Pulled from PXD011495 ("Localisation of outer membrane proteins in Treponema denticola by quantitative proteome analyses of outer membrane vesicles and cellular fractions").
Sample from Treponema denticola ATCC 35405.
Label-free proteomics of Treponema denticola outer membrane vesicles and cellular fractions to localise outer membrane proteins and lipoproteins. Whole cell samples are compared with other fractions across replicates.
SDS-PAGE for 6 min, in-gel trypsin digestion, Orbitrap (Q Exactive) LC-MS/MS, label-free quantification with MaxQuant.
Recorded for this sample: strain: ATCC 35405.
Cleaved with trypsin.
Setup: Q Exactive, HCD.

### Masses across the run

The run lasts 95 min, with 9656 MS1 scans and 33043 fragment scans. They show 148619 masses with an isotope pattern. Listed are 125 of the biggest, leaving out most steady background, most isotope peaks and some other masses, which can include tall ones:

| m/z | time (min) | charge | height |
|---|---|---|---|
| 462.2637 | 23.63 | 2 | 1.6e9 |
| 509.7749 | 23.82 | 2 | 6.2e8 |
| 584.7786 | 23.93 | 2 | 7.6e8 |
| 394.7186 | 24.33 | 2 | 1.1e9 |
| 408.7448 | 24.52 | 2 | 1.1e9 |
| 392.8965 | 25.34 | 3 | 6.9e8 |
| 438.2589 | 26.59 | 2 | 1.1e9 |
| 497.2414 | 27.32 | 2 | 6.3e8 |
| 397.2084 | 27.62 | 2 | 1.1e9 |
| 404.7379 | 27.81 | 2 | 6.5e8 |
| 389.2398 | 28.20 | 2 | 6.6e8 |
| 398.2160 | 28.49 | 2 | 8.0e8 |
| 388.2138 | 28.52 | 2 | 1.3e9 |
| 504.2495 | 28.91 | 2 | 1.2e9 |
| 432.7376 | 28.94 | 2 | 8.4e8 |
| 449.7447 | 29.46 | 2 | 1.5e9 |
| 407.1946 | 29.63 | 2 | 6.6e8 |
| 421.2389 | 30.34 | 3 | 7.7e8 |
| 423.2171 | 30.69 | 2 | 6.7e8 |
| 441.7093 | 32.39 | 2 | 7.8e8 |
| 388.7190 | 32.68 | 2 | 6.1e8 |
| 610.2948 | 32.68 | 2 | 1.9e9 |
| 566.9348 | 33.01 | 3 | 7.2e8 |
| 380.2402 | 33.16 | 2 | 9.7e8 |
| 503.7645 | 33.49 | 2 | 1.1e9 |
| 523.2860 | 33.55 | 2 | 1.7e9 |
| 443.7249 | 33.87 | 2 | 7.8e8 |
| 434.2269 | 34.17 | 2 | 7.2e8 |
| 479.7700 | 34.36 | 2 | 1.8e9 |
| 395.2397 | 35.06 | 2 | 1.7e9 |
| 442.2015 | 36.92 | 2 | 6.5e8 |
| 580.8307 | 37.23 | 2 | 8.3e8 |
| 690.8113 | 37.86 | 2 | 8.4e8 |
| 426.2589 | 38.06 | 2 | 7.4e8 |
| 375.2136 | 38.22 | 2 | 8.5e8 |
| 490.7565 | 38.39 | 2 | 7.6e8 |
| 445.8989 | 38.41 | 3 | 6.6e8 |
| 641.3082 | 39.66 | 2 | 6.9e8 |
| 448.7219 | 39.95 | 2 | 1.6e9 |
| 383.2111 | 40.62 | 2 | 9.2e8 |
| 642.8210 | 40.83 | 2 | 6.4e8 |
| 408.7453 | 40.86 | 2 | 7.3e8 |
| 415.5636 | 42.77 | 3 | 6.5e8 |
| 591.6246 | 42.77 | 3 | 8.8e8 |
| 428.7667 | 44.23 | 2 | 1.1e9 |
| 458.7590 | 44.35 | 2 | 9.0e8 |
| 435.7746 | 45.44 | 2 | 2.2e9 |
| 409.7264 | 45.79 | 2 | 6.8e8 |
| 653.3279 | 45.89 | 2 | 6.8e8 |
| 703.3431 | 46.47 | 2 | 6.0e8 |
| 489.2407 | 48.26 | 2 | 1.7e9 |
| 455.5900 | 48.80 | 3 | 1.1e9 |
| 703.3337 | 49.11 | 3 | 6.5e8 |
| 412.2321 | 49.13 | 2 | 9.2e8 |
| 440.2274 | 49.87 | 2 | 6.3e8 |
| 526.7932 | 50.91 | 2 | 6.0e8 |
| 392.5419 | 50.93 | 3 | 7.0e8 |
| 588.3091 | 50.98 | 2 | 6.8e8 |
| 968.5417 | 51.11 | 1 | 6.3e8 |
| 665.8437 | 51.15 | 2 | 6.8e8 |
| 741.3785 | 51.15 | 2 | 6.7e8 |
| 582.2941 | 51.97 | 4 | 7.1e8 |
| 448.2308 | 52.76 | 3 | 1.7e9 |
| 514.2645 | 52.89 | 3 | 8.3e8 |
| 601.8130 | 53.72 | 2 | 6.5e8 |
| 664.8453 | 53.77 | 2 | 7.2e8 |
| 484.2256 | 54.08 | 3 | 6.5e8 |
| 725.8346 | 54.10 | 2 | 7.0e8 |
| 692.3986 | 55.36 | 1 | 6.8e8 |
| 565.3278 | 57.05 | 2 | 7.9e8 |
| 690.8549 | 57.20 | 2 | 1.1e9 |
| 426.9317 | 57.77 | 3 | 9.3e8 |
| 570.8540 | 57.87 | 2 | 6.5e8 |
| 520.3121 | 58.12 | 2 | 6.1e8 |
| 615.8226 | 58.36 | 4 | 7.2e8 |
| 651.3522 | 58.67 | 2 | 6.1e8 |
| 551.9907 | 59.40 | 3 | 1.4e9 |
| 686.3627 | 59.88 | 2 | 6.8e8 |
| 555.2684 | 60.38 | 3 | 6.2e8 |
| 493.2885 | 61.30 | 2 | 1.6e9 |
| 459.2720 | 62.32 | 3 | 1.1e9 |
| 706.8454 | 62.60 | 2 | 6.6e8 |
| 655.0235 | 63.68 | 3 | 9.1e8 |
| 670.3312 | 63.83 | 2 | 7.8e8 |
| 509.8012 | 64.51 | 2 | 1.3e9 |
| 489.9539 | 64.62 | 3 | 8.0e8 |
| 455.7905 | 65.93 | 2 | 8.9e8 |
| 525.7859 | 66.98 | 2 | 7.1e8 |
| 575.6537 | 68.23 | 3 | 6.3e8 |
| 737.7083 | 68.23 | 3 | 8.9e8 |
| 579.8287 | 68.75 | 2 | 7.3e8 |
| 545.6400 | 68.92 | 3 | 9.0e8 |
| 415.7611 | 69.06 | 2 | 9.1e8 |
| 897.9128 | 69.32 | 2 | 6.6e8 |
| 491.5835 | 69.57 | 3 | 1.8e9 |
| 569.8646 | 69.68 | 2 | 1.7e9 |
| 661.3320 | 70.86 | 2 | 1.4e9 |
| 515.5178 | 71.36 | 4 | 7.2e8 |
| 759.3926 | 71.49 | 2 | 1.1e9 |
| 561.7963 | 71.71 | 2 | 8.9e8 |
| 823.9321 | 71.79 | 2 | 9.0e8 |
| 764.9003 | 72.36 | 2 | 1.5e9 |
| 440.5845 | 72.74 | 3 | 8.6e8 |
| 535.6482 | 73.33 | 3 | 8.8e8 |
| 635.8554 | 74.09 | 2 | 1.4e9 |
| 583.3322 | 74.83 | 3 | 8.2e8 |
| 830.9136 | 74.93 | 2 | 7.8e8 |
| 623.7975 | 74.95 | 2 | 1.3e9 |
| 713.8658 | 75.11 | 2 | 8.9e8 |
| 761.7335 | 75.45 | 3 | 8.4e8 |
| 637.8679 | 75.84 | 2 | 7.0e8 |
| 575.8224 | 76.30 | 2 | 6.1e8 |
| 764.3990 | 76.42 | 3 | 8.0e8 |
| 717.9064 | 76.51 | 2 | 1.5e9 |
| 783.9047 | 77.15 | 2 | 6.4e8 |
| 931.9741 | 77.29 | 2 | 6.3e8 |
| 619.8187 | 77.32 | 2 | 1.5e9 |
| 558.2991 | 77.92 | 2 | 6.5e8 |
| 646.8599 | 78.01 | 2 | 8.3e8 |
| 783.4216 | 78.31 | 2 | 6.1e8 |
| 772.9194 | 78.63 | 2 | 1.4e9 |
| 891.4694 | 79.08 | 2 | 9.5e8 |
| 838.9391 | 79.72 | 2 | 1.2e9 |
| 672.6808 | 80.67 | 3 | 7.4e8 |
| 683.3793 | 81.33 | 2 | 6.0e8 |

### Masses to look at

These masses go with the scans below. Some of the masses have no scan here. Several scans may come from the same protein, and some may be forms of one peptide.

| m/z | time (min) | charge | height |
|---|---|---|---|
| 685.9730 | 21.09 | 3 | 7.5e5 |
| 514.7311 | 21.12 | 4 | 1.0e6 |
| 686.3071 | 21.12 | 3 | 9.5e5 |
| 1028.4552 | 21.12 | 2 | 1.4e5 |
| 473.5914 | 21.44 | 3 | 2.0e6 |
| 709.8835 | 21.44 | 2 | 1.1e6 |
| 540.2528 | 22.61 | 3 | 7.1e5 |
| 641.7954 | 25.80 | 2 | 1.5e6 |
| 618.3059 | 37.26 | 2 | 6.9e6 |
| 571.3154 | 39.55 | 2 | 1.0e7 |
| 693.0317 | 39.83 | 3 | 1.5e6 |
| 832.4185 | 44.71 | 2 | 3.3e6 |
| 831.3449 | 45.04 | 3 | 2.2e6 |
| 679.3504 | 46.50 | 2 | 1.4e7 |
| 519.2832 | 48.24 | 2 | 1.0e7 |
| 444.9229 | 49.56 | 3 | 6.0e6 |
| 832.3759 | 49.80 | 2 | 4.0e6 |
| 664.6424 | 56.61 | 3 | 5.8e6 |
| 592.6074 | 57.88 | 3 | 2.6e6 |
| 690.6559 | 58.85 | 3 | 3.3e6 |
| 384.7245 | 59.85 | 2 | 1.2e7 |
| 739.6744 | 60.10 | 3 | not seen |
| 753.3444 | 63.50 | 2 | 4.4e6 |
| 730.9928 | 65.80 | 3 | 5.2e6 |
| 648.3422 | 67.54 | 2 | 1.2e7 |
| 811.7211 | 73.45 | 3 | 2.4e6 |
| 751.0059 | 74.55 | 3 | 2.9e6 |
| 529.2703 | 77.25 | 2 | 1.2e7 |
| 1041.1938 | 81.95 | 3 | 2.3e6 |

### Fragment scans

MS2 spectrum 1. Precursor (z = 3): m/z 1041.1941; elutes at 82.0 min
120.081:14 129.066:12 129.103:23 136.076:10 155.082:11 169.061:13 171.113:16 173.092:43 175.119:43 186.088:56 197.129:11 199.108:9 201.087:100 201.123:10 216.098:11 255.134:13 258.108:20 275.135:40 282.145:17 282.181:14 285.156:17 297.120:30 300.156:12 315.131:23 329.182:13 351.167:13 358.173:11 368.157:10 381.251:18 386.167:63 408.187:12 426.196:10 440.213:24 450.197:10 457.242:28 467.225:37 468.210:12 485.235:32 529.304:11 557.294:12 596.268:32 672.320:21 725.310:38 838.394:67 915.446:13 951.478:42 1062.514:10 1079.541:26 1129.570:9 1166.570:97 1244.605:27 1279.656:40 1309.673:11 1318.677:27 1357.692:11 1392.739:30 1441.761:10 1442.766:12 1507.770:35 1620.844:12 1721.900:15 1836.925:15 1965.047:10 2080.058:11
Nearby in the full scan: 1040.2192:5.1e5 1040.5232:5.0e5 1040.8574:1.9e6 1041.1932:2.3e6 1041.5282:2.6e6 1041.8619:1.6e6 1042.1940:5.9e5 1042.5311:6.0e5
Best candidate: AEGQVPTTSGIDKDTLDLLSQIIEEYER as its M+1 isotope
Posterior probability: 0.99
Ion assignments: 175.119 -> y1, 467.225 -> y3, 596.268 -> y4, 725.310 -> y5, 838.394 -> y6, 951.478 -> y7, 1079.541 -> y8, 1166.570 -> y9, 1279.656 -> y10, 1392.739 -> y11, 1507.770 -> y12, 1620.844 -> y13, 1721.900 -> y14, 1836.925 -> y15, 2080.058 -> y17, 1318.677 -> y23++, 201.087 -> b2, 258.108 -> b3, 386.167 -> b4, 485.235 -> b5, 450.197 -> y3-NH3, 1062.514 -> y8-NH3, 1309.673 -> y23-H2O++, 368.157 -> b4-H2O, 468.210 -> b5-NH3, 173.092 -> a2, 358.173 -> a4, 457.242 -> a5, 171.113 -> GI internal, 186.088 -> GQ internal, 197.129 -> VP internal, 199.108 -> PT internal, 201.123 -> LS internal, 216.098 -> SQ internal, 282.145 -> PTT-H2O internal, 285.156 -> GQV internal, 297.120 -> EGQ-H2O internal, 300.156 -> PTT internal, 315.131 -> EGQ internal, 329.182 -> LSQ internal, 557.294 -> PTTSGI internal, 136.076 -> immonium Y

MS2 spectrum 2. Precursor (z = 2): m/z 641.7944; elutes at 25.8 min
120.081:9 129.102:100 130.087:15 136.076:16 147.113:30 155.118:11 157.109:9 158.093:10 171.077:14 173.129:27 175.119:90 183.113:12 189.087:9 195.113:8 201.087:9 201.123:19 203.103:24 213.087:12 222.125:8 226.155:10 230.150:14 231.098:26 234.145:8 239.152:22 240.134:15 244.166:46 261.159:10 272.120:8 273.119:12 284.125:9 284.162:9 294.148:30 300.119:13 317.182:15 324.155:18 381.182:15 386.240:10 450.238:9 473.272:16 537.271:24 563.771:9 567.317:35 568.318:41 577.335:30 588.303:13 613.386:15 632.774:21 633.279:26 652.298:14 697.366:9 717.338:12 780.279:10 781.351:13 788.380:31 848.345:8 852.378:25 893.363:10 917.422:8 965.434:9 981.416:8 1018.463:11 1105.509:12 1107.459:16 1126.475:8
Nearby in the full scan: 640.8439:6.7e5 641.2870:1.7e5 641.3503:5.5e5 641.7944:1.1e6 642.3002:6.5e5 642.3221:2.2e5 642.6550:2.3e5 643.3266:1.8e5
Best candidate: ISTEAEDSGVM[Oxidation]K
Posterior probability: 0.99
Ion assignments: 147.113 -> y1, 294.148 -> y2, 450.238 -> y4, 537.271 -> y5, 652.298 -> y6, 852.378 -> y8, 981.416 -> y9, 201.123 -> b2, 129.102 -> y1-H2O, 130.087 -> y1-NH3, 230.150 -> y2-CH4SO, 386.240 -> y4-CH4SO, 473.272 -> y5-CH4SO, 588.303 -> y6-CH4SO, 717.338 -> y7-CH4SO, 788.380 -> y8-CH4SO, 917.422 -> y9-CH4SO, 1018.463 -> y10-CH4SO, 1105.509 -> y11-CH4SO, 183.113 -> b2-H2O, 284.162 -> b3-H2O, 173.129 -> a2, 633.279 -> precursor-NH3++

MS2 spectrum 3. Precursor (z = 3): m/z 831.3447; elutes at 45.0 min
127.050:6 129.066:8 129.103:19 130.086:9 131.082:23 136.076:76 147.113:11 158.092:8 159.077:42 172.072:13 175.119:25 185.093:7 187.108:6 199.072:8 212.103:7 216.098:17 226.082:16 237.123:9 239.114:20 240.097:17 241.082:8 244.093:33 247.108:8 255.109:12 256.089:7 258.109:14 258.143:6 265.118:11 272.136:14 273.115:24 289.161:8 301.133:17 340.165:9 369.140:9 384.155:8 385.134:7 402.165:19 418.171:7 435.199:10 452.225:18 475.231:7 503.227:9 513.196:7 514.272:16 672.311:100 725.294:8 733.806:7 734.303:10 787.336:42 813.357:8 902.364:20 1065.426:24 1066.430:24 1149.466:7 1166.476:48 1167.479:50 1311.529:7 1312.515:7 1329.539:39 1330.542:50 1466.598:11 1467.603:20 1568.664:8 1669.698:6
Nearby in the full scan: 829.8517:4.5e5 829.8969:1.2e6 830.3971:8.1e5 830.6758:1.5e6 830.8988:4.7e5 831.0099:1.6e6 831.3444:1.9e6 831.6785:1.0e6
Best candidate: TGNEQEYTTHYTYDDGYYNR as its M+2 isotope
Posterior probability: 0.99
Ion assignments: 175.119 -> y1, 289.161 -> y2, 452.225 -> y3, 672.311 -> y5, 787.336 -> y6, 902.364 -> y7, 1065.426 -> y8, 1166.476 -> y9, 1329.539 -> y10, 1466.598 -> y11, 733.806 -> y11++, 159.077 -> b2, 402.165 -> b4, 158.092 -> y1-NH3, 272.136 -> y2-NH3, 435.199 -> y3-NH3, 1311.529 -> y10-H2O, 1312.515 -> y10-NH3, 725.294 -> y11-NH3++, 255.109 -> b3-H2O, 384.155 -> b4-H2O, 385.134 -> b4-NH3, 513.196 -> b5-NH3, 131.082 -> a2, 172.072 -> GN internal, 216.098 -> NE-CO internal, 226.082 -> NE-H2O internal, 237.123 -> YT-CO internal, 239.114 -> TH internal, 240.097 -> EQ-H2O internal, 244.093 -> NE internal, 247.108 -> YT-H2O internal, 258.109 -> EQ internal, 265.118 -> YT internal, 340.165 -> TTH internal, 503.227 -> YTTH internal, 136.076 -> immonium Y, 734.303 -> y11++ 13C, 1066.430 -> y8 13C, 1167.479 -> y9 13C, 1330.542 -> y10 13C, 1467.603 -> y11 13C

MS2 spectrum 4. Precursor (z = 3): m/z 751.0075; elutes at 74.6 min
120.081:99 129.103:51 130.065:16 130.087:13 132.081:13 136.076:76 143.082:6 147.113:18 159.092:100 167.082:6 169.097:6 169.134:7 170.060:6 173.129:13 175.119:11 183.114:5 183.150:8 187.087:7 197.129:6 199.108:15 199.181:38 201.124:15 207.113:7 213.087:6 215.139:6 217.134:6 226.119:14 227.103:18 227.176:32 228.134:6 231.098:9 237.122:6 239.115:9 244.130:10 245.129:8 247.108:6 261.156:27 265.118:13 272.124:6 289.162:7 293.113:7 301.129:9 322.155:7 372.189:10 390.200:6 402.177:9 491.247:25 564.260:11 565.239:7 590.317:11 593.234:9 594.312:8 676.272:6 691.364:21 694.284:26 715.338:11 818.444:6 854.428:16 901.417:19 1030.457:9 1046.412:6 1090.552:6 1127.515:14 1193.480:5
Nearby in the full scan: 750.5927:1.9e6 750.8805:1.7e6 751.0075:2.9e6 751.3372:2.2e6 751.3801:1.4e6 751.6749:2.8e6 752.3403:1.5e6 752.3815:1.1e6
Best candidate: YEYHTPADSFWYTVTENK
Posterior probability: 0.99
Ion assignments: 147.113 -> y1, 261.156 -> y2, 390.200 -> y3, 491.247 -> y4, 590.317 -> y5, 691.364 -> y6, 854.428 -> y7, 293.113 -> b2, 593.234 -> b4, 694.284 -> b5, 129.103 -> y1-H2O, 130.087 -> y1-NH3, 244.130 -> y2-NH3, 372.189 -> y3-H2O, 187.087 -> y3-NH3++, 237.122 -> y4-H2O++, 676.272 -> b5-H2O, 265.118 -> a2, 565.239 -> a4, 169.097 -> PA internal, 173.129 -> TV-CO internal, 183.114 -> TV-H2O internal, 199.108 -> TP internal, 201.124 -> TV internal, 213.087 -> TE-H2O internal, 231.098 -> TE internal, 239.115 -> HT internal, 301.129 -> YH internal, 402.177 -> YHT internal, 120.081 -> immonium F, 136.076 -> immonium Y, 159.092 -> immonium W

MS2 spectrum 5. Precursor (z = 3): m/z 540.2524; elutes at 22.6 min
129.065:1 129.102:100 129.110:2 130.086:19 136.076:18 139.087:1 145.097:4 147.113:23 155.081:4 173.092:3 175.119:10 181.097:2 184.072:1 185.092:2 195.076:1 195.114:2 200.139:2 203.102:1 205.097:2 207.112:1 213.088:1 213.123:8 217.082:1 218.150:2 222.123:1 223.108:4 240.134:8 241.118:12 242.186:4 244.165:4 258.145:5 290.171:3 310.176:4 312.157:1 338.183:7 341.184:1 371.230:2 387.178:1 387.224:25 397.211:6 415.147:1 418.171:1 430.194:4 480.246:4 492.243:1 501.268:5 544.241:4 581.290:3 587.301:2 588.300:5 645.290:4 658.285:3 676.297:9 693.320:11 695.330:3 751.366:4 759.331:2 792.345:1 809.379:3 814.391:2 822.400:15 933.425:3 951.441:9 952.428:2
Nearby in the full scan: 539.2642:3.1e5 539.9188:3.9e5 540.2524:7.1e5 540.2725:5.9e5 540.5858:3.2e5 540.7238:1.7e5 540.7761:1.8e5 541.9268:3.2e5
Best candidate: LKETDSANNTM[Oxidation]SYK as its M+1 isotope
Posterior probability: 0.95
Ion assignments: 147.113 -> y1, 310.176 -> y2, 397.211 -> y3, 544.241 -> y4, 645.290 -> y5, 759.331 -> y6, 242.186 -> b2, 371.230 -> b3, 587.301 -> b5, 129.102 -> y1-H2O, 130.086 -> y1-NH3, 480.246 -> y4-CH4SO, 581.290 -> y5-CH4SO, 809.379 -> precursor++, 136.076 -> immonium Y, 588.300 -> b5 13C

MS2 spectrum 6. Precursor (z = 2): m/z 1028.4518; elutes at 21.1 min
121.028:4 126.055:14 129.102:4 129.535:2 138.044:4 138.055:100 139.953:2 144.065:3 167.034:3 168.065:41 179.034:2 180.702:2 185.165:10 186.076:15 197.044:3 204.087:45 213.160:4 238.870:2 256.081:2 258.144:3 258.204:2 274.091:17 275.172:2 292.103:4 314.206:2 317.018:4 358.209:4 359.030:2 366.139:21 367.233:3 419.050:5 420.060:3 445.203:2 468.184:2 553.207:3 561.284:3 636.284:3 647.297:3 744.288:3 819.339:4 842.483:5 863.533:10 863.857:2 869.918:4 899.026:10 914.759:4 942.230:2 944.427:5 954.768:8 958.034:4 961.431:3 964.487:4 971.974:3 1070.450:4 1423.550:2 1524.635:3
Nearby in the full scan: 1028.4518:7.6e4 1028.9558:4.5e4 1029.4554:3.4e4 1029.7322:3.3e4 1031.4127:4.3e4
Best candidate: LVTAM[Oxidation]THTDNHGDNEEQK
Posterior probability: 0.90
Ion assignments: 275.172 -> y2, 647.297 -> y5, 819.339 -> y7, 1070.450 -> y9, 1524.635 -> y13, 213.160 -> b2, 314.206 -> b3, 129.102 -> y1-H2O, 258.144 -> y2-NH3, 367.233 -> b4-H2O, 185.165 -> a2

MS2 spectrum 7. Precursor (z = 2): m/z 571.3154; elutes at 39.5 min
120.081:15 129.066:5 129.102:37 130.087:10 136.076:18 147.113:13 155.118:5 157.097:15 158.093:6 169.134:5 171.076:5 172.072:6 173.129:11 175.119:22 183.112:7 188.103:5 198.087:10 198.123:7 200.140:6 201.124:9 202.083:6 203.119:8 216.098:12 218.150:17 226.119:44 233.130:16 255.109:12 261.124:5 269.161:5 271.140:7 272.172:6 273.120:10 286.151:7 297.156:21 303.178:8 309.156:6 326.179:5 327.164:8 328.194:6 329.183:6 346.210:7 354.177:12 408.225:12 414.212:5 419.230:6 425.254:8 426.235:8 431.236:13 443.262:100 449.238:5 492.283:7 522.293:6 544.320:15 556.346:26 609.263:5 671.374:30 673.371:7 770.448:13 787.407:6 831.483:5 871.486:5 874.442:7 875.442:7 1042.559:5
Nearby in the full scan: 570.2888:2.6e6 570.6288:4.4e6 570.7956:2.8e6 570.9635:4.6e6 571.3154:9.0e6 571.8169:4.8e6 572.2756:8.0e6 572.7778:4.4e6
Best candidate: VGNTVDLPQAK
Posterior probability: 0.99
Ion assignments: 147.113 -> y1, 218.150 -> y2, 346.210 -> y3, 443.262 -> y4, 556.346 -> y5, 671.374 -> y6, 770.448 -> y7, 871.486 -> y8, 1042.559 -> y10, 157.097 -> b2, 271.140 -> b3, 130.087 -> y1-NH3, 200.140 -> y2-H2O, 201.124 -> y2-NH3, 329.183 -> y3-NH3, 425.254 -> y4-H2O, 426.235 -> y4-NH3, 354.177 -> b4-H2O, 129.102 -> a2, 172.072 -> GN internal, 188.103 -> NT-CO internal, 198.087 -> NT-H2O internal, 198.123 -> PQ-CO internal, 216.098 -> NT internal, 226.119 -> PQ internal, 255.109 -> GNT-H2O internal, 273.120 -> GNT internal, 297.156 -> PQA internal

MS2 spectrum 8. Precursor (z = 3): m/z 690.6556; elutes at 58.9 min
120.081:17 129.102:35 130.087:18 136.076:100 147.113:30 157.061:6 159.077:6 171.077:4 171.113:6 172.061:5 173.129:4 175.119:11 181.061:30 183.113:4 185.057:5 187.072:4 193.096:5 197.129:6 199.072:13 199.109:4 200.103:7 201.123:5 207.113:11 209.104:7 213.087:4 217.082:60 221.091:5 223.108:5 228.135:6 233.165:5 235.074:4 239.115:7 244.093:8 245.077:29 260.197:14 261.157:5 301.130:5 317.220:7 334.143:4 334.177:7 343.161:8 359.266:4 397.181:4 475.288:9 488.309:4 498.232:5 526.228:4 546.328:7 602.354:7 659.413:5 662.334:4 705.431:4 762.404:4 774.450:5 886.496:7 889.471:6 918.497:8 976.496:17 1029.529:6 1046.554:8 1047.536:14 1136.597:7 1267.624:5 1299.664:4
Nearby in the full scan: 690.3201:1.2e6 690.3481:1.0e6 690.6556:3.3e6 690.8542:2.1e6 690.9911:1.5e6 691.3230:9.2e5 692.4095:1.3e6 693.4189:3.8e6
Best candidate: DETGETHYSYGNLNEVIK as its M+1 isotope
Posterior probability: 0.99
Ion assignments: 147.113 -> y1, 260.197 -> y2, 359.266 -> y3, 488.309 -> y4, 602.354 -> y5, 886.496 -> y8, 1136.597 -> y10, 1299.664 -> y11, 245.077 -> b2, 129.102 -> y1-H2O, 130.087 -> y1-NH3, 217.082 -> a2, 159.077 -> TG internal, 187.072 -> GE internal, 193.096 -> YG-CO internal, 221.091 -> YG internal, 228.135 -> NL internal, 239.115 -> TH internal, 244.093 -> NE internal, 301.130 -> HY internal, 343.161 -> NEV internal, 136.076 -> immonium Y

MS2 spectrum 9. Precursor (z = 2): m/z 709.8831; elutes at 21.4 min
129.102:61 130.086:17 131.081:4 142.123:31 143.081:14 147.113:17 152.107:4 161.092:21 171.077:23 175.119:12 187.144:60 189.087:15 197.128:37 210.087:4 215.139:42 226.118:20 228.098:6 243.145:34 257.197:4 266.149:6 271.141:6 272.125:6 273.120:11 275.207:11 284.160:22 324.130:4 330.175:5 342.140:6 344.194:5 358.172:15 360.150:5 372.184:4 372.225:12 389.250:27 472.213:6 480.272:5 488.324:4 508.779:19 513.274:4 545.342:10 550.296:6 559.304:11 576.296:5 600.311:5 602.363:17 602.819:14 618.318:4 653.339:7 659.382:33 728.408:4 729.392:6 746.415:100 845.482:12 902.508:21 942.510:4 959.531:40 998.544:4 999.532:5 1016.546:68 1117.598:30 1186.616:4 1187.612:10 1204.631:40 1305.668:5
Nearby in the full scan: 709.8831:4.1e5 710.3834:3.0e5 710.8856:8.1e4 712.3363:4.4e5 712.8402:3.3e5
Best candidate: ITSTGGGVSGGGVNKK
Posterior probability: 0.99
Ion assignments: 147.113 -> y1, 275.207 -> y2, 389.250 -> y3, 488.324 -> y4, 545.342 -> y5, 602.363 -> y6, 659.382 -> y7, 746.415 -> y8, 845.482 -> y9, 902.508 -> y10, 959.531 -> y11, 480.272 -> y11++, 1016.546 -> y12, 508.779 -> y12++, 1117.598 -> y13, 559.304 -> y13++, 1204.631 -> y14, 602.819 -> y14++, 1305.668 -> y15, 653.339 -> y15++, 215.139 -> b2, 129.102 -> y1-H2O, 130.086 -> y1-NH3, 257.197 -> y2-H2O, 372.225 -> y3-NH3, 728.408 -> y8-H2O, 729.392 -> y8-NH3, 942.510 -> y11-NH3, 998.544 -> y12-H2O, 999.532 -> y12-NH3, 550.296 -> y13-H2O++, 1186.616 -> y14-H2O, 1187.612 -> y14-NH3, 197.128 -> b2-H2O, 284.160 -> b3-H2O, 187.144 -> a2, 161.092 -> TS-CO internal, 171.077 -> TS-H2O internal, 189.087 -> TS internal, 243.145 -> NK internal, 271.141 -> GVN internal, 273.120 -> TGGG internal

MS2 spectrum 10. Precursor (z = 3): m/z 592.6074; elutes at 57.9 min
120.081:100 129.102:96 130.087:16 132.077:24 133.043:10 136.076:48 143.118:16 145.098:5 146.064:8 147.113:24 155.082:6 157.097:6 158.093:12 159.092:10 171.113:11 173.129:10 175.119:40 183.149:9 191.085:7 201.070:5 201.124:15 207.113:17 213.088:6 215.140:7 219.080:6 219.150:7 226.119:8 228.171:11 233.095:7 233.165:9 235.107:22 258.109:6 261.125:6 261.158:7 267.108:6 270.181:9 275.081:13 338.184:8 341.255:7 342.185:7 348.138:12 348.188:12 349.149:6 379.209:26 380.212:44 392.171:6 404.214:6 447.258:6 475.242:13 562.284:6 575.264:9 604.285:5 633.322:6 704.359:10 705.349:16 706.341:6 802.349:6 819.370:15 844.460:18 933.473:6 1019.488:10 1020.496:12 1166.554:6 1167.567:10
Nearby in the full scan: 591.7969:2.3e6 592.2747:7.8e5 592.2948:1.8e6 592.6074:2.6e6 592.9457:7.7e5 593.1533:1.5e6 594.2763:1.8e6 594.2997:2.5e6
Best candidate: NC[Carbamidomethyl]YAVFSINTEHYR as its M+2 isotope
Posterior probability: 0.99
Ion assignments: 175.119 -> y1, 338.184 -> y2, 475.242 -> y3, 604.285 -> y4, 819.370 -> y6, 1019.488 -> y8, 1166.554 -> y9, 633.322 -> y10++, 275.081 -> b2, 158.093 -> y1-NH3, 802.349 -> y6-NH3, 575.264 -> y9-NH3++, 447.258 -> VFSI internal, 120.081 -> immonium F, 133.043 -> immonium C(cam), 136.076 -> immonium Y, 1020.496 -> y8 13C, 1167.567 -> y9 13C

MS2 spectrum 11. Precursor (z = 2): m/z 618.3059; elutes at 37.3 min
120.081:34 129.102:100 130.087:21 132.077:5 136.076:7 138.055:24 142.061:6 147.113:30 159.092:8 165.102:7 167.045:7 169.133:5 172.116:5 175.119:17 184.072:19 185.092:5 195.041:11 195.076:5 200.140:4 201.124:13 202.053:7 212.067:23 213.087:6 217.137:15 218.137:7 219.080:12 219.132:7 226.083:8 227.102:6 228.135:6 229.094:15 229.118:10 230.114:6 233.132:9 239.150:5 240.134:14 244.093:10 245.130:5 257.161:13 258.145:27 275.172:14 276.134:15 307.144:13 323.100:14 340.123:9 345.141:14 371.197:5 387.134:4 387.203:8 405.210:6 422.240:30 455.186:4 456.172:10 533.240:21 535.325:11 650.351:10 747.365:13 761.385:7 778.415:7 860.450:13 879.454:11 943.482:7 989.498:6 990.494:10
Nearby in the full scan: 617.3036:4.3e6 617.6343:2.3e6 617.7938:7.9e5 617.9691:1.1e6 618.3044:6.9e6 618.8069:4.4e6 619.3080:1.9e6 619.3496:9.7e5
Best candidate: NNQTQDIFQK
Posterior probability: 0.99
Ion assignments: 147.113 -> y1, 275.172 -> y2, 422.240 -> y3, 535.325 -> y4, 650.351 -> y5, 778.415 -> y6, 879.454 -> y7, 229.094 -> b2, 129.102 -> y1-H2O, 130.087 -> y1-NH3, 257.161 -> y2-H2O, 258.145 -> y2-NH3, 405.210 -> y3-NH3, 761.385 -> y6-NH3, 989.498 -> y8-H2O, 990.494 -> y8-NH3, 212.067 -> b2-NH3, 340.123 -> b3-NH3, 345.141 -> TQD internal, 120.081 -> immonium F

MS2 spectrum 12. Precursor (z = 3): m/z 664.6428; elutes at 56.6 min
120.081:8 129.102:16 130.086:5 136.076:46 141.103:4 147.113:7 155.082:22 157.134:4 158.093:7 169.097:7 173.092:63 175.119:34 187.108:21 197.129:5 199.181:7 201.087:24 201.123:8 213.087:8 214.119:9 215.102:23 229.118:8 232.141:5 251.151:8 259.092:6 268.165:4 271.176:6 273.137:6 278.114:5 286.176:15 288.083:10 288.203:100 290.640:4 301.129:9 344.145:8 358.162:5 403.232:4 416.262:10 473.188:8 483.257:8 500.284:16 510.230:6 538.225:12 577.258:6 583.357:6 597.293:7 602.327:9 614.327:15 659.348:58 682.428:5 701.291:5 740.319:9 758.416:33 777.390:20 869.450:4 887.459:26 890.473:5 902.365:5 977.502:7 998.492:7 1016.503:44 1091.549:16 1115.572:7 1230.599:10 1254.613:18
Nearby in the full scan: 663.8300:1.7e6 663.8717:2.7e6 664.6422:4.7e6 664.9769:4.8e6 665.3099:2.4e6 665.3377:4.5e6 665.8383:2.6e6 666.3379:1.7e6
Best candidate: AEDGDIHYNSLYNPDLR
Posterior probability: 0.99
Ion assignments: 175.119 -> y1, 288.203 -> y2, 403.232 -> y3, 500.284 -> y4, 614.327 -> y5, 777.390 -> y6, 890.473 -> y7, 977.502 -> y8, 1091.549 -> y9, 1254.613 -> y10, 201.087 -> b2, 158.093 -> y1-NH3, 271.176 -> y2-NH3, 483.257 -> y4-NH3, 173.092 -> a2, 201.123 -> SL internal, 213.087 -> PD internal, 229.118 -> DI internal, 251.151 -> IH internal, 273.137 -> HY-CO internal, 278.114 -> YN internal, 288.083 -> DGD internal, 301.129 -> HY internal, 136.076 -> immonium Y

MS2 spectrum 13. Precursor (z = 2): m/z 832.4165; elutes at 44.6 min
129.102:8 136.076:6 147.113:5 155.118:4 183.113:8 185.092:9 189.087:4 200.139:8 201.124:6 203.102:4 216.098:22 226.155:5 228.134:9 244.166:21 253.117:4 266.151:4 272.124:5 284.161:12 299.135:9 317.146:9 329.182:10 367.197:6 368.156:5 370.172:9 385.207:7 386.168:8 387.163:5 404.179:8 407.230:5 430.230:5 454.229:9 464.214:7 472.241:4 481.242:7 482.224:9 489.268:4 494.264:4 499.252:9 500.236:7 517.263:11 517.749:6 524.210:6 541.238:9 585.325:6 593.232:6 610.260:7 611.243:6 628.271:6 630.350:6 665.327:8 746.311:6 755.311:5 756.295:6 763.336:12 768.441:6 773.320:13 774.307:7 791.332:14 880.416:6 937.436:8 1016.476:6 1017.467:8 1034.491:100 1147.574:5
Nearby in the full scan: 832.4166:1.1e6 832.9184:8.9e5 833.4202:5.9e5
Best candidate: LSTTNIPGSQGNSYPK
Posterior probability: 0.99
Ion assignments: 147.113 -> y1, 244.166 -> y2, 407.230 -> y3, 494.264 -> y4, 665.327 -> y6, 880.416 -> y8, 937.436 -> y9, 1034.491 -> y10, 517.749 -> y10++, 1147.574 -> y11, 201.124 -> b2, 517.263 -> b5, 630.350 -> b6, 129.102 -> y1-H2O, 226.155 -> y2-H2O, 1016.476 -> y10-H2O, 1017.467 -> y10-NH3, 183.113 -> b2-H2O, 284.161 -> b3-H2O, 385.207 -> b4-H2O, 499.252 -> b5-H2O, 500.236 -> b5-NH3, 489.268 -> a5, 185.092 -> TT-H2O internal, 189.087 -> ST internal, 200.139 -> NI-CO internal, 203.102 -> TT internal, 216.098 -> TN internal, 228.134 -> NI internal, 299.135 -> TTN-H2O internal, 317.146 -> TTN internal, 329.182 -> TNI internal, 370.172 -> PGSQ internal, 387.163 -> SQGN internal, 404.179 -> STTN internal, 430.230 -> TTNI internal, 541.238 -> PGSQGN internal, 136.076 -> immonium Y

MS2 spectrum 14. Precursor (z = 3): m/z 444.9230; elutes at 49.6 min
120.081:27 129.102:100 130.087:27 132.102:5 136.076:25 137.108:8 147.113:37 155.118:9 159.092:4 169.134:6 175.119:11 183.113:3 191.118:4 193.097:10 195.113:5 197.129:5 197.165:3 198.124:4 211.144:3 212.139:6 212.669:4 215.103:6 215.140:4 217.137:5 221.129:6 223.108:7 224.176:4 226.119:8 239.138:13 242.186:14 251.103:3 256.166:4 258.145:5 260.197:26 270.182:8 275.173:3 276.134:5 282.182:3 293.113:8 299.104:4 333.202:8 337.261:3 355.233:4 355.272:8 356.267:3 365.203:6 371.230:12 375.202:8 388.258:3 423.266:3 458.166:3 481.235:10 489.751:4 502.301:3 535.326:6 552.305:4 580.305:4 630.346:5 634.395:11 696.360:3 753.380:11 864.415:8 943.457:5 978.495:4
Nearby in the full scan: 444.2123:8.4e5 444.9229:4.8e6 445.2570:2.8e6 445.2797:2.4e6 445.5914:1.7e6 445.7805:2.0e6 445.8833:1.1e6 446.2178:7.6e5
Best candidate: IKLPQGGSYELK
Posterior probability: 0.99
Ion assignments: 147.113 -> y1, 260.197 -> y2, 552.305 -> y4, 696.360 -> y6, 753.380 -> y7, 978.495 -> y9, 489.751 -> y9++, 242.186 -> b2, 355.272 -> b3, 129.102 -> y1-H2O, 130.087 -> y1-NH3, 371.230 -> y3-H2O, 864.415 -> y8-NH3, 481.235 -> y9-NH3++, 224.176 -> b2-H2O, 337.261 -> b3-H2O, 169.134 -> b3-H2O++, 282.182 -> b5-NH3++, 136.076 -> immonium Y

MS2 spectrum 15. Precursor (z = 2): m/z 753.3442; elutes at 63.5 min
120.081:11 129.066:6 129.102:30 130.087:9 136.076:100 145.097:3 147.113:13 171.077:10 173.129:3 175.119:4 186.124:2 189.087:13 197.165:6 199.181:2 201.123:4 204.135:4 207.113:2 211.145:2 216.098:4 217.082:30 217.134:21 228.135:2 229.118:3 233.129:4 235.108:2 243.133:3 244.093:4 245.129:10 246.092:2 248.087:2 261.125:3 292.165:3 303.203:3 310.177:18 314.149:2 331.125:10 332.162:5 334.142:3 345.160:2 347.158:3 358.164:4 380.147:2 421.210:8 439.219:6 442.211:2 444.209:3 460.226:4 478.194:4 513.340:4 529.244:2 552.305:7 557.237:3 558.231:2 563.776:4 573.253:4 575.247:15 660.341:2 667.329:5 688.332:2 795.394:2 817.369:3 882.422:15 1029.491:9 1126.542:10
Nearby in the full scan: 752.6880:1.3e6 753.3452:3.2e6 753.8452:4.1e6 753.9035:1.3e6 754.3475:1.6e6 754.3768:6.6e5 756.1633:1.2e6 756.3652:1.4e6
Best candidate: TDYPFSQDIEYK
Posterior probability: 0.99
Ion assignments: 147.113 -> y1, 310.177 -> y2, 439.219 -> y3, 552.305 -> y4, 667.329 -> y5, 795.394 -> y6, 882.422 -> y7, 1029.491 -> y8, 1126.542 -> y9, 563.776 -> y9++, 217.082 -> b2, 380.147 -> b3, 129.102 -> y1-H2O, 130.087 -> y1-NH3, 292.165 -> y2-H2O, 421.210 -> y3-H2O, 189.087 -> a2, 201.123 -> DI-CO internal, 207.113 -> FS-CO internal, 216.098 -> SQ internal, 217.134 -> PF-CO internal, 229.118 -> DI internal, 233.129 -> YP-CO internal, 235.108 -> FS internal, 243.133 -> IE internal, 244.093 -> QD internal, 245.129 -> PF internal, 261.125 -> YP internal, 314.149 -> PFS-H2O internal, 331.125 -> SQD internal, 332.162 -> PFS internal, 358.164 -> DIE internal, 444.209 -> SQDI internal, 478.194 -> FSQD internal, 575.247 -> PFSQD internal, 688.332 -> PFSQDI internal, 120.081 -> immonium F, 136.076 -> immonium Y

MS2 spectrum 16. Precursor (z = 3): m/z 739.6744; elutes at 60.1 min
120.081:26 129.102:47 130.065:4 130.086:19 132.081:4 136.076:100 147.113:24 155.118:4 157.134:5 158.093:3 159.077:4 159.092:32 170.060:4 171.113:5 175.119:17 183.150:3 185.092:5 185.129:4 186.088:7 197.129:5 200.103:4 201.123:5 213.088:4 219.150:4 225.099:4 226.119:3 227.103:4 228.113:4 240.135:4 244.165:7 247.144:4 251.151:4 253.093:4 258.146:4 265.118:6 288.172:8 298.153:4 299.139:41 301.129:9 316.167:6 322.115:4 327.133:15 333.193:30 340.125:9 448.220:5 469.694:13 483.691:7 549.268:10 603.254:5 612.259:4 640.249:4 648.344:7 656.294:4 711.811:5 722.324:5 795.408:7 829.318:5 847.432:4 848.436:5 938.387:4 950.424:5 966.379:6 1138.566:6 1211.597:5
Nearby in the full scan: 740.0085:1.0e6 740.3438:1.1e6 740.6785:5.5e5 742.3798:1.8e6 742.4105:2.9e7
Best candidate: YYYHSDHLGSAQFVTDWK
Posterior probability: 0.99
Ion assignments: 147.113 -> y1, 333.193 -> y2, 448.220 -> y3, 549.268 -> y4, 648.344 -> y5, 795.408 -> y6, 1138.566 -> y10, 327.133 -> b2, 829.318 -> b6, 966.379 -> b7, 483.691 -> b7++, 612.259 -> b10++, 711.811 -> b12++, 129.102 -> y1-H2O, 130.086 -> y1-NH3, 316.167 -> y2-NH3, 603.254 -> b10-H2O++, 299.139 -> a2, 938.387 -> a7, 159.077 -> SA internal, 171.113 -> LG internal, 200.103 -> AQ internal, 201.123 -> VT internal, 219.150 -> FV-CO internal, 225.099 -> HS internal, 240.135 -> LGS-H2O internal, 247.144 -> FV internal, 251.151 -> HL internal, 253.093 -> DH internal, 258.146 -> LGS internal, 301.129 -> YH internal, 322.115 -> HSD-H2O internal, 340.125 -> HSD internal, 120.081 -> immonium F, 136.076 -> immonium Y, 159.092 -> immonium W

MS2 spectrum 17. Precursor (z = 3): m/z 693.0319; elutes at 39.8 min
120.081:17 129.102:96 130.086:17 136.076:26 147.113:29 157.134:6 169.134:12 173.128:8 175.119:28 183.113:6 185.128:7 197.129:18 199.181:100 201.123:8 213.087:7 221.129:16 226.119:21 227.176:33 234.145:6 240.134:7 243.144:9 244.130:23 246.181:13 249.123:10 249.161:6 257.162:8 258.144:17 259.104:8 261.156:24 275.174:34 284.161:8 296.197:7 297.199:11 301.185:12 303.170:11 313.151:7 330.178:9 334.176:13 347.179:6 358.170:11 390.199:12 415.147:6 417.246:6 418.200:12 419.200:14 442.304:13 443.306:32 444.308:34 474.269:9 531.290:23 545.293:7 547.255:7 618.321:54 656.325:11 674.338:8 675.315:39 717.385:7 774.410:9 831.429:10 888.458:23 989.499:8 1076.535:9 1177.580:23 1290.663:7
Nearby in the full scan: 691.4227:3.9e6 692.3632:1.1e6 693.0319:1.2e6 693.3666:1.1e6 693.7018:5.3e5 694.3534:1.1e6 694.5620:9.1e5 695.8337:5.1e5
Best candidate: IIETSDKITSTGGGVSGGGVNK
Posterior probability: 0.99
Ion assignments: 147.113 -> y1, 261.156 -> y2, 417.246 -> y4, 474.269 -> y5, 531.290 -> y6, 618.321 -> y7, 717.385 -> y8, 774.410 -> y9, 831.429 -> y10, 888.458 -> y11, 989.499 -> y12, 1076.535 -> y13, 1177.580 -> y14, 1290.663 -> y15, 227.176 -> b2, 129.102 -> y1-H2O, 130.086 -> y1-NH3, 243.144 -> y2-H2O, 244.130 -> y2-NH3, 199.181 -> a2, 259.104 -> SGGG internal

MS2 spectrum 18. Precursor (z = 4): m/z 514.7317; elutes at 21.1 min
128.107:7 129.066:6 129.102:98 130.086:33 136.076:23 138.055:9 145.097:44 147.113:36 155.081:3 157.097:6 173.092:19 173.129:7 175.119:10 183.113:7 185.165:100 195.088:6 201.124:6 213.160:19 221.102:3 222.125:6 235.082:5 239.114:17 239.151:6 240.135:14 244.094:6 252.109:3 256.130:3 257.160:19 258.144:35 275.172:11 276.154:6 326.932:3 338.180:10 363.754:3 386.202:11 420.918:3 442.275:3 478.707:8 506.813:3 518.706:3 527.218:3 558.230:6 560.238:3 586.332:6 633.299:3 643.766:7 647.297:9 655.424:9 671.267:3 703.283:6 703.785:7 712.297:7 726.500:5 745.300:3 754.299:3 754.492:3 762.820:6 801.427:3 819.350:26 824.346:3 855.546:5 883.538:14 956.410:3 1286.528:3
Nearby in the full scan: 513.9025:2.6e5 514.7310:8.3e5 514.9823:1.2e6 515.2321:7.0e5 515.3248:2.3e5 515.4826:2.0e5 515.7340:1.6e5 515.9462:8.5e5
The same neutral mass as scan 6, at another charge and at about the same time. Shared peaks include that scan's b2, y2, y5 and y7.
Best candidate: LVTAM[Oxidation]THTDNHGDNEEQK
Posterior probability: 0.99
Ion assignments: 147.113 -> y1, 275.172 -> y2, 647.297 -> y5, 819.350 -> y7, 956.410 -> y8, 478.707 -> y8++, 1286.528 -> y11, 643.766 -> y11++, 712.297 -> y12++, 762.820 -> y13++, 213.160 -> b2, 129.102 -> y1-H2O, 130.086 -> y1-NH3, 257.160 -> y2-H2O, 258.144 -> y2-NH3, 386.202 -> y3-H2O, 745.300 -> y6-NH3, 527.218 -> y9-NH3++, 703.785 -> y12-NH3++, 185.165 -> a2, 145.097 -> TA-CO internal, 155.081 -> TA-H2O internal, 173.092 -> TA internal, 173.129 -> VT-CO internal, 183.113 -> VT-H2O internal, 195.088 -> HG internal, 201.124 -> VT internal, 221.102 -> TH-H2O internal, 239.114 -> TH internal, 244.094 -> NE internal, 252.109 -> NH internal

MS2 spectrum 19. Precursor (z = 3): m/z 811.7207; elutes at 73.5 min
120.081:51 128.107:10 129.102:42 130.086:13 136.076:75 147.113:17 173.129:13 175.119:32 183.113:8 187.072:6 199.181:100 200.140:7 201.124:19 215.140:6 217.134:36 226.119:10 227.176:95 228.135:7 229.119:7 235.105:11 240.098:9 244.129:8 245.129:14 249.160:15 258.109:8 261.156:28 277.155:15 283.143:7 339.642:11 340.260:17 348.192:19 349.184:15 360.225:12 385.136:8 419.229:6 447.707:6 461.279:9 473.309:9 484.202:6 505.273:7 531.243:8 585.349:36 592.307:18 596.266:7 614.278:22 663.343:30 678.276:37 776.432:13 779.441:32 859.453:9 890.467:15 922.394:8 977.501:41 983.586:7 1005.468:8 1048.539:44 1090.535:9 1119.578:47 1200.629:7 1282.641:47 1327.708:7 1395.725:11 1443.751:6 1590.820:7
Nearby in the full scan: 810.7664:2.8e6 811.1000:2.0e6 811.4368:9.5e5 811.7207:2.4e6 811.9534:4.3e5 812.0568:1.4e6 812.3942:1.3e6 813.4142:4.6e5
Best candidate: KSEEGM[Oxidation]PFFYGGNLEQELVNK as its M+1 isotope
Posterior probability: 0.90
Ion assignments: 147.113 -> y1, 261.156 -> y2, 360.225 -> y3, 473.309 -> y4, 859.453 -> y7, 1200.629 -> y11, 531.243 -> b5, 678.276 -> b6, 339.642 -> b6++, 922.394 -> b8, 129.102 -> y1-H2O, 130.086 -> y1-NH3, 244.129 -> y2-NH3, 592.307 -> y11-NH3++, 614.278 -> b6-CH4SO, 1005.468 -> b9-CH4SO, 120.081 -> immonium F, 136.076 -> immonium Y

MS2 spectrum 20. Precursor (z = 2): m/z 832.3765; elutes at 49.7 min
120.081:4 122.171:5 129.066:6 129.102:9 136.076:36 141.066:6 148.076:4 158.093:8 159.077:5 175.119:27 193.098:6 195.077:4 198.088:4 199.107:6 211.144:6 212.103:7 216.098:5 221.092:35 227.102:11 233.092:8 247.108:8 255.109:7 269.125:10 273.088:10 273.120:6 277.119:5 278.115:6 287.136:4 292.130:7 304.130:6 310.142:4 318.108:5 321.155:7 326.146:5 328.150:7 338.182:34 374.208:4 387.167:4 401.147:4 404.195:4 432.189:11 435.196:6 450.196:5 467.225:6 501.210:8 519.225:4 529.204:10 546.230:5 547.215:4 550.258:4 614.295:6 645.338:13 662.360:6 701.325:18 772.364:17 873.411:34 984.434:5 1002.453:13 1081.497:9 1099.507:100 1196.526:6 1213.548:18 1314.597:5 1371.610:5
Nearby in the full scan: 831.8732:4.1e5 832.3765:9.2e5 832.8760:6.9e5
Best candidate: YGAGTNPETASFEYR as its M+1 isotope
Posterior probability: 0.99
Ion assignments: 175.119 -> y1, 338.182 -> y2, 467.225 -> y3, 614.295 -> y4, 701.325 -> y5, 772.364 -> y6, 873.411 -> y7, 1002.453 -> y8, 1099.507 -> y9, 550.258 -> y9++, 1213.548 -> y10, 1314.597 -> y11, 1371.610 -> y12, 221.092 -> b2, 292.130 -> b3, 450.196 -> b5, 1196.526 -> b12, 158.093 -> y1-NH3, 321.155 -> y2-NH3, 984.434 -> y8-H2O, 1081.497 -> y9-H2O, 432.189 -> b5-H2O, 546.230 -> b6-H2O, 547.215 -> b6-NH3, 193.098 -> a2, 129.066 -> GA internal, 141.066 -> GT-H2O internal, 159.077 -> GT internal, 198.088 -> TN-H2O internal, 199.107 -> PE-CO internal, 212.103 -> NP internal, 216.098 -> TN internal, 227.102 -> PE internal, 255.109 -> GTN-H2O internal, 273.120 -> GTN internal, 277.119 -> FE internal, 287.136 -> GAGT internal, 310.142 -> PET-H2O internal, 328.150 -> PET internal, 120.081 -> immonium F, 136.076 -> immonium Y

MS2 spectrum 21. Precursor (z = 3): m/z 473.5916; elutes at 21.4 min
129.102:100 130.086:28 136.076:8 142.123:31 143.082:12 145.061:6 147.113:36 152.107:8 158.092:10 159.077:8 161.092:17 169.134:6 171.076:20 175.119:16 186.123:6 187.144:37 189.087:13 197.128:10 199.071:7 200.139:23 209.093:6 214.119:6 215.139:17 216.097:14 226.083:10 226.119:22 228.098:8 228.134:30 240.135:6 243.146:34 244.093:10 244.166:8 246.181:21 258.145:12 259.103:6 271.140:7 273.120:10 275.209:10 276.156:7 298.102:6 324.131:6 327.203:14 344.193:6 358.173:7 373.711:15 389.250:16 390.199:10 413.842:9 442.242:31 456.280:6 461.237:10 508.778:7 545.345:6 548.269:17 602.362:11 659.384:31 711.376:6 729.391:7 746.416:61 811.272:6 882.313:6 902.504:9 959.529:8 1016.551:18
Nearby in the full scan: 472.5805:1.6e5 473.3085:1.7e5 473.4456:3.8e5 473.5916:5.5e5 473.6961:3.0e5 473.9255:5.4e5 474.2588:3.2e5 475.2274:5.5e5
Same neutral mass as scan 9, at another charge and at about the same time. Recurring here: that scan's y5, y6, y7, y8, y10, y11, y12 and y12++.
Best candidate: ITSTGGGVSGGGVNKK
Posterior probability: 0.99
Ion assignments: 147.113 -> y1, 275.209 -> y2, 389.250 -> y3, 545.345 -> y5, 602.362 -> y6, 659.384 -> y7, 746.416 -> y8, 373.711 -> y8++, 902.504 -> y10, 959.529 -> y11, 1016.551 -> y12, 508.778 -> y12++, 215.139 -> b2, 129.102 -> y1-H2O, 130.086 -> y1-NH3, 729.391 -> y8-NH3, 197.128 -> b2-H2O, 187.144 -> a2, 214.119 -> GGV internal, 216.097 -> TGG internal, 259.103 -> SGGG internal, 271.140 -> GVN internal, 273.120 -> TGGG internal

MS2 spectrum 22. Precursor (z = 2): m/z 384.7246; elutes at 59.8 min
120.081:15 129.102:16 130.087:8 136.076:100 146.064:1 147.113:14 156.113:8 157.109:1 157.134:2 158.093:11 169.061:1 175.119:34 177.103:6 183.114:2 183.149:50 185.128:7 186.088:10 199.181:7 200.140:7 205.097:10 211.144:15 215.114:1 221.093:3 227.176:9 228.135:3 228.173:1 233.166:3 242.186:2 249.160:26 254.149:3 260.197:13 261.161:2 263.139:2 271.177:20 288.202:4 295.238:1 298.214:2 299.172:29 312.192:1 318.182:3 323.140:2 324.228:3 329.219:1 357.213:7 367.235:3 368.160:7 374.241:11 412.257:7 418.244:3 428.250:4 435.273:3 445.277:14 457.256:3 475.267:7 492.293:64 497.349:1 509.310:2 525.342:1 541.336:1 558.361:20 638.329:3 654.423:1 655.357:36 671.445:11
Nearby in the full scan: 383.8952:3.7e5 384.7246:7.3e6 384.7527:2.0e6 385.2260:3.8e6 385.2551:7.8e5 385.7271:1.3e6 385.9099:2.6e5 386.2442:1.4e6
Best candidate: LIHAGTR[Deamidated]
Posterior probability: 0.80
Ion assignments: 655.357 -> y6, 227.176 -> b2, 435.273 -> b4, 492.293 -> b5, 158.093 -> y1-H2O, 638.329 -> y6-NH3, 199.181 -> a2

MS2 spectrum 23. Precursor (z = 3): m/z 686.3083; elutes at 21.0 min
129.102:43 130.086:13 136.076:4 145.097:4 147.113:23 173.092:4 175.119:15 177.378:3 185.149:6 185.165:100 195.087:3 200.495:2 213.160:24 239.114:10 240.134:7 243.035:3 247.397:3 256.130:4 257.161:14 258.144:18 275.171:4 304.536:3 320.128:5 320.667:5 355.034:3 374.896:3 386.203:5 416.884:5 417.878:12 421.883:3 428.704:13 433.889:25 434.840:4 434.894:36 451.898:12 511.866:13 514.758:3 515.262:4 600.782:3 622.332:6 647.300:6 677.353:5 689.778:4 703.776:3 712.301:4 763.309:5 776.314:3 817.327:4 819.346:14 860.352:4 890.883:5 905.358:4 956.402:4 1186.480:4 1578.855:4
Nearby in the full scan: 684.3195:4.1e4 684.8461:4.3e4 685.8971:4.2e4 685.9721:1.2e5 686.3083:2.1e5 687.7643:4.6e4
Best candidate: LVTAM[Oxidation]THTDNHGDNEEQK as its M+1 isotope
Posterior probability: 0.85
Ion assignments: 147.113 -> y1, 275.171 -> y2, 647.300 -> y5, 819.346 -> y7, 956.402 -> y8, 712.301 -> y12++, 213.160 -> b2, 129.102 -> y1-H2O, 130.086 -> y1-NH3, 257.161 -> y2-H2O, 258.144 -> y2-NH3, 386.203 -> y3-H2O, 703.776 -> y12-NH3++, 185.165 -> a2, 145.097 -> TA-CO internal, 173.092 -> TA internal, 195.087 -> HG internal, 239.114 -> TH internal, 320.128 -> TAM[Oxidation] internal

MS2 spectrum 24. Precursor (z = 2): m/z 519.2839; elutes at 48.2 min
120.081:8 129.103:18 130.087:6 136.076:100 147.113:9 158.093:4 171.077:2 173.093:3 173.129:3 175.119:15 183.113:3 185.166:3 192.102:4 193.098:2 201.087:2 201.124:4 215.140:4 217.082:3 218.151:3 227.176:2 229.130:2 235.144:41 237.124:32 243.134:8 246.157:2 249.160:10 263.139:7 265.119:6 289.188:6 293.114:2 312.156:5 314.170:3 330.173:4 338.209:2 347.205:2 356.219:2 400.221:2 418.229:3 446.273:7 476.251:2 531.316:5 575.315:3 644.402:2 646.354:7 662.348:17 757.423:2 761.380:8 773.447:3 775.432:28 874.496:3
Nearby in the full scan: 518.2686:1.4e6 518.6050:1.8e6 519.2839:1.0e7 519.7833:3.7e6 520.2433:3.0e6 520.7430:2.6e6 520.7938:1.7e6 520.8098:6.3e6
Best candidate: YVLSEVTAR
Posterior probability: 0.99
Ion assignments: 175.119 -> y1, 246.157 -> y2, 347.205 -> y3, 446.273 -> y4, 575.315 -> y5, 662.348 -> y6, 775.432 -> y7, 874.496 -> y8, 263.139 -> b2, 158.093 -> y1-NH3, 229.130 -> y2-NH3, 757.423 -> y7-H2O, 235.144 -> a2, 173.093 -> TA internal, 173.129 -> LS-CO internal, 183.113 -> LS-H2O internal, 201.124 -> LS internal, 217.082 -> SE internal, 136.076 -> immonium Y

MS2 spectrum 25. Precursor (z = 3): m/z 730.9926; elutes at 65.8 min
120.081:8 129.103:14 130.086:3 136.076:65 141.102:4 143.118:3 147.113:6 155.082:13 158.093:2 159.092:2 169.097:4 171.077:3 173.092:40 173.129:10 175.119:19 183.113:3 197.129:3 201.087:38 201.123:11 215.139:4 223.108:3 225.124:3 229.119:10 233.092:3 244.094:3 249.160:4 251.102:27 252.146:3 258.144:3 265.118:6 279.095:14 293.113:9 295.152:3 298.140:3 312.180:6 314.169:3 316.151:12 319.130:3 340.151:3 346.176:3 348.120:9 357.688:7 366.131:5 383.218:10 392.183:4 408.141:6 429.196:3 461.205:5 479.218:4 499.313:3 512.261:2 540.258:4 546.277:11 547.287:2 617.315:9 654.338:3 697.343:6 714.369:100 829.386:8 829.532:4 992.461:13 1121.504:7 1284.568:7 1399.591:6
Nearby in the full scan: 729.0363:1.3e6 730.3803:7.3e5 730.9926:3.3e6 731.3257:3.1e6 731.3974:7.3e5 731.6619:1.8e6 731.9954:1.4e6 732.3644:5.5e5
Best candidate: AELDYSLDYEYDPAYAHR
Posterior probability: 0.99
Ion assignments: 175.119 -> y1, 312.180 -> y2, 383.218 -> y3, 546.277 -> y4, 617.315 -> y5, 714.369 -> y6, 357.688 -> y6++, 992.461 -> y8, 1121.504 -> y9, 1284.568 -> y10, 1399.591 -> y11, 201.087 -> b2, 314.169 -> b3, 429.196 -> b4, 158.093 -> y1-NH3, 295.152 -> y2-NH3, 697.343 -> y6-NH3, 173.092 -> a2, 141.102 -> PA-CO internal, 169.097 -> PA internal, 173.129 -> SL-CO internal, 183.113 -> SL-H2O internal, 201.123 -> SL internal, 223.108 -> YS-CO internal, 229.119 -> LD internal, 233.092 -> YS-H2O internal, 251.102 -> YS internal, 265.118 -> YE-CO internal, 293.113 -> YE internal, 298.140 -> SLD-H2O internal, 316.151 -> SLD internal, 348.120 -> DYS-H2O internal, 366.131 -> DYS internal, 392.183 -> LDY internal, 408.141 -> DYE internal, 540.258 -> PAYAH internal, 136.076 -> immonium Y

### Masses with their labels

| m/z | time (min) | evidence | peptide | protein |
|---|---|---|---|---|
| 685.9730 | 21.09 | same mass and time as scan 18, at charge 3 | LVTAM[Oxidation]THTDNHGDNEEQK | YD repeat protein (Q73MF0) |
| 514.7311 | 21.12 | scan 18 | LVTAM[Oxidation]THTDNHGDNEEQK | YD repeat protein (Q73MF0) |
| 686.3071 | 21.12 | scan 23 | LVTAM[Oxidation]THTDNHGDNEEQK as its M+1 isotope | YD repeat protein (Q73MF0) |
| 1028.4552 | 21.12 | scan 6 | LVTAM[Oxidation]THTDNHGDNEEQK | YD repeat protein (Q73MF0) |
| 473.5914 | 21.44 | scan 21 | ITSTGGGVSGGGVNKK | YD repeat protein (Q73MF0) |
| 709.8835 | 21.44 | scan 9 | ITSTGGGVSGGGVNKK | YD repeat protein (Q73MF0) |
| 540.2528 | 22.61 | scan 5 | LKETDSANNTM[Oxidation]SYK as its M+1 isotope | YD repeat protein (Q73MF0) |
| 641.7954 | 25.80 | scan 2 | ISTEAEDSGVM[Oxidation]K | YD repeat protein (Q73MF0) |
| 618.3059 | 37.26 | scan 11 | NNQTQDIFQK | YD repeat protein (Q73MF0) |
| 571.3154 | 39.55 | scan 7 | VGNTVDLPQAK | YD repeat protein (Q73MF0) |
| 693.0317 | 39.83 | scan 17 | IIETSDKITSTGGGVSGGGVNK | YD repeat protein (Q73MF0) |
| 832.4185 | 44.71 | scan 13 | LSTTNIPGSQGNSYPK | YD repeat protein (Q73MF0) |
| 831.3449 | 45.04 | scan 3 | TGNEQEYTTHYTYDDGYYNR as its M+2 isotope | YD repeat protein (Q73MF0) |
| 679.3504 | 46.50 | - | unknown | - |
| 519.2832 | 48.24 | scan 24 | YVLSEVTAR | YD repeat protein (Q73MF0) |
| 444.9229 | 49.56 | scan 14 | IKLPQGGSYELK | YD repeat protein (Q73MF0) |
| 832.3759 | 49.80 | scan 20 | YGAGTNPETASFEYR as its M+1 isotope | YD repeat protein (Q73MF0) |
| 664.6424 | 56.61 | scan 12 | AEDGDIHYNSLYNPDLR | YD repeat protein (Q73MF0) |
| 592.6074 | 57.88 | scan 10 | NC[Carbamidomethyl]YAVFSINTEHYR as its M+2 isotope | YD repeat protein (Q73MF0) |
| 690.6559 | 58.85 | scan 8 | DETGETHYSYGNLNEVIK as its M+1 isotope | YD repeat protein (Q73MF0) |
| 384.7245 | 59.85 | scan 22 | LIHAGTR[Deamidated] (uncertain) | YD repeat protein (Q73MF0), if the peptide is right |
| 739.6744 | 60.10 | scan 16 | YYYHSDHLGSAQFVTDWK | YD repeat protein (Q73MF0) |
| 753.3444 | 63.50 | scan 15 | TDYPFSQDIEYK | YD repeat protein (Q73MF0) |
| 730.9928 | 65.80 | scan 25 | AELDYSLDYEYDPAYAHR | YD repeat protein (Q73MF0) |
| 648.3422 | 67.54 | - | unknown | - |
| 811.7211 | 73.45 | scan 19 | KSEEGM[Oxidation]PFFYGGNLEQELVNK as its M+1 isotope | YD repeat protein (Q73MF0) |
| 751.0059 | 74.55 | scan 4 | YEYHTPADSFWYTVTENK | YD repeat protein (Q73MF0) |
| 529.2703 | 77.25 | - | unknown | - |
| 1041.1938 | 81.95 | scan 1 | AEGQVPTTSGIDKDTLDLLSQIIEEYER as its M+1 isotope | YD repeat protein (Q73MF0) |

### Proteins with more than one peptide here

- Scans 1, 2, 3, 4, 5, 6, 7, 8, 9, 10, 11, 12, 13, 14, 15, 16, 17, 18, 19, 20, 21, 23, 24 and 25: 21 peptides of YD repeat protein (TDE_1558, Q73MF0). These scans cover residues 1593-1615, 1934-1945, 1949-1968, 1975-1994, 2223-2236, 2272-2301, 2348-2368, 2540-2551, 2568-2585, 2593-2607, 2694-2703, 2780-2813, 2961-2978, 2982-2999, 3120-3150 and 3293-3320 of its 3320 residues. Scan 22 may belong here too.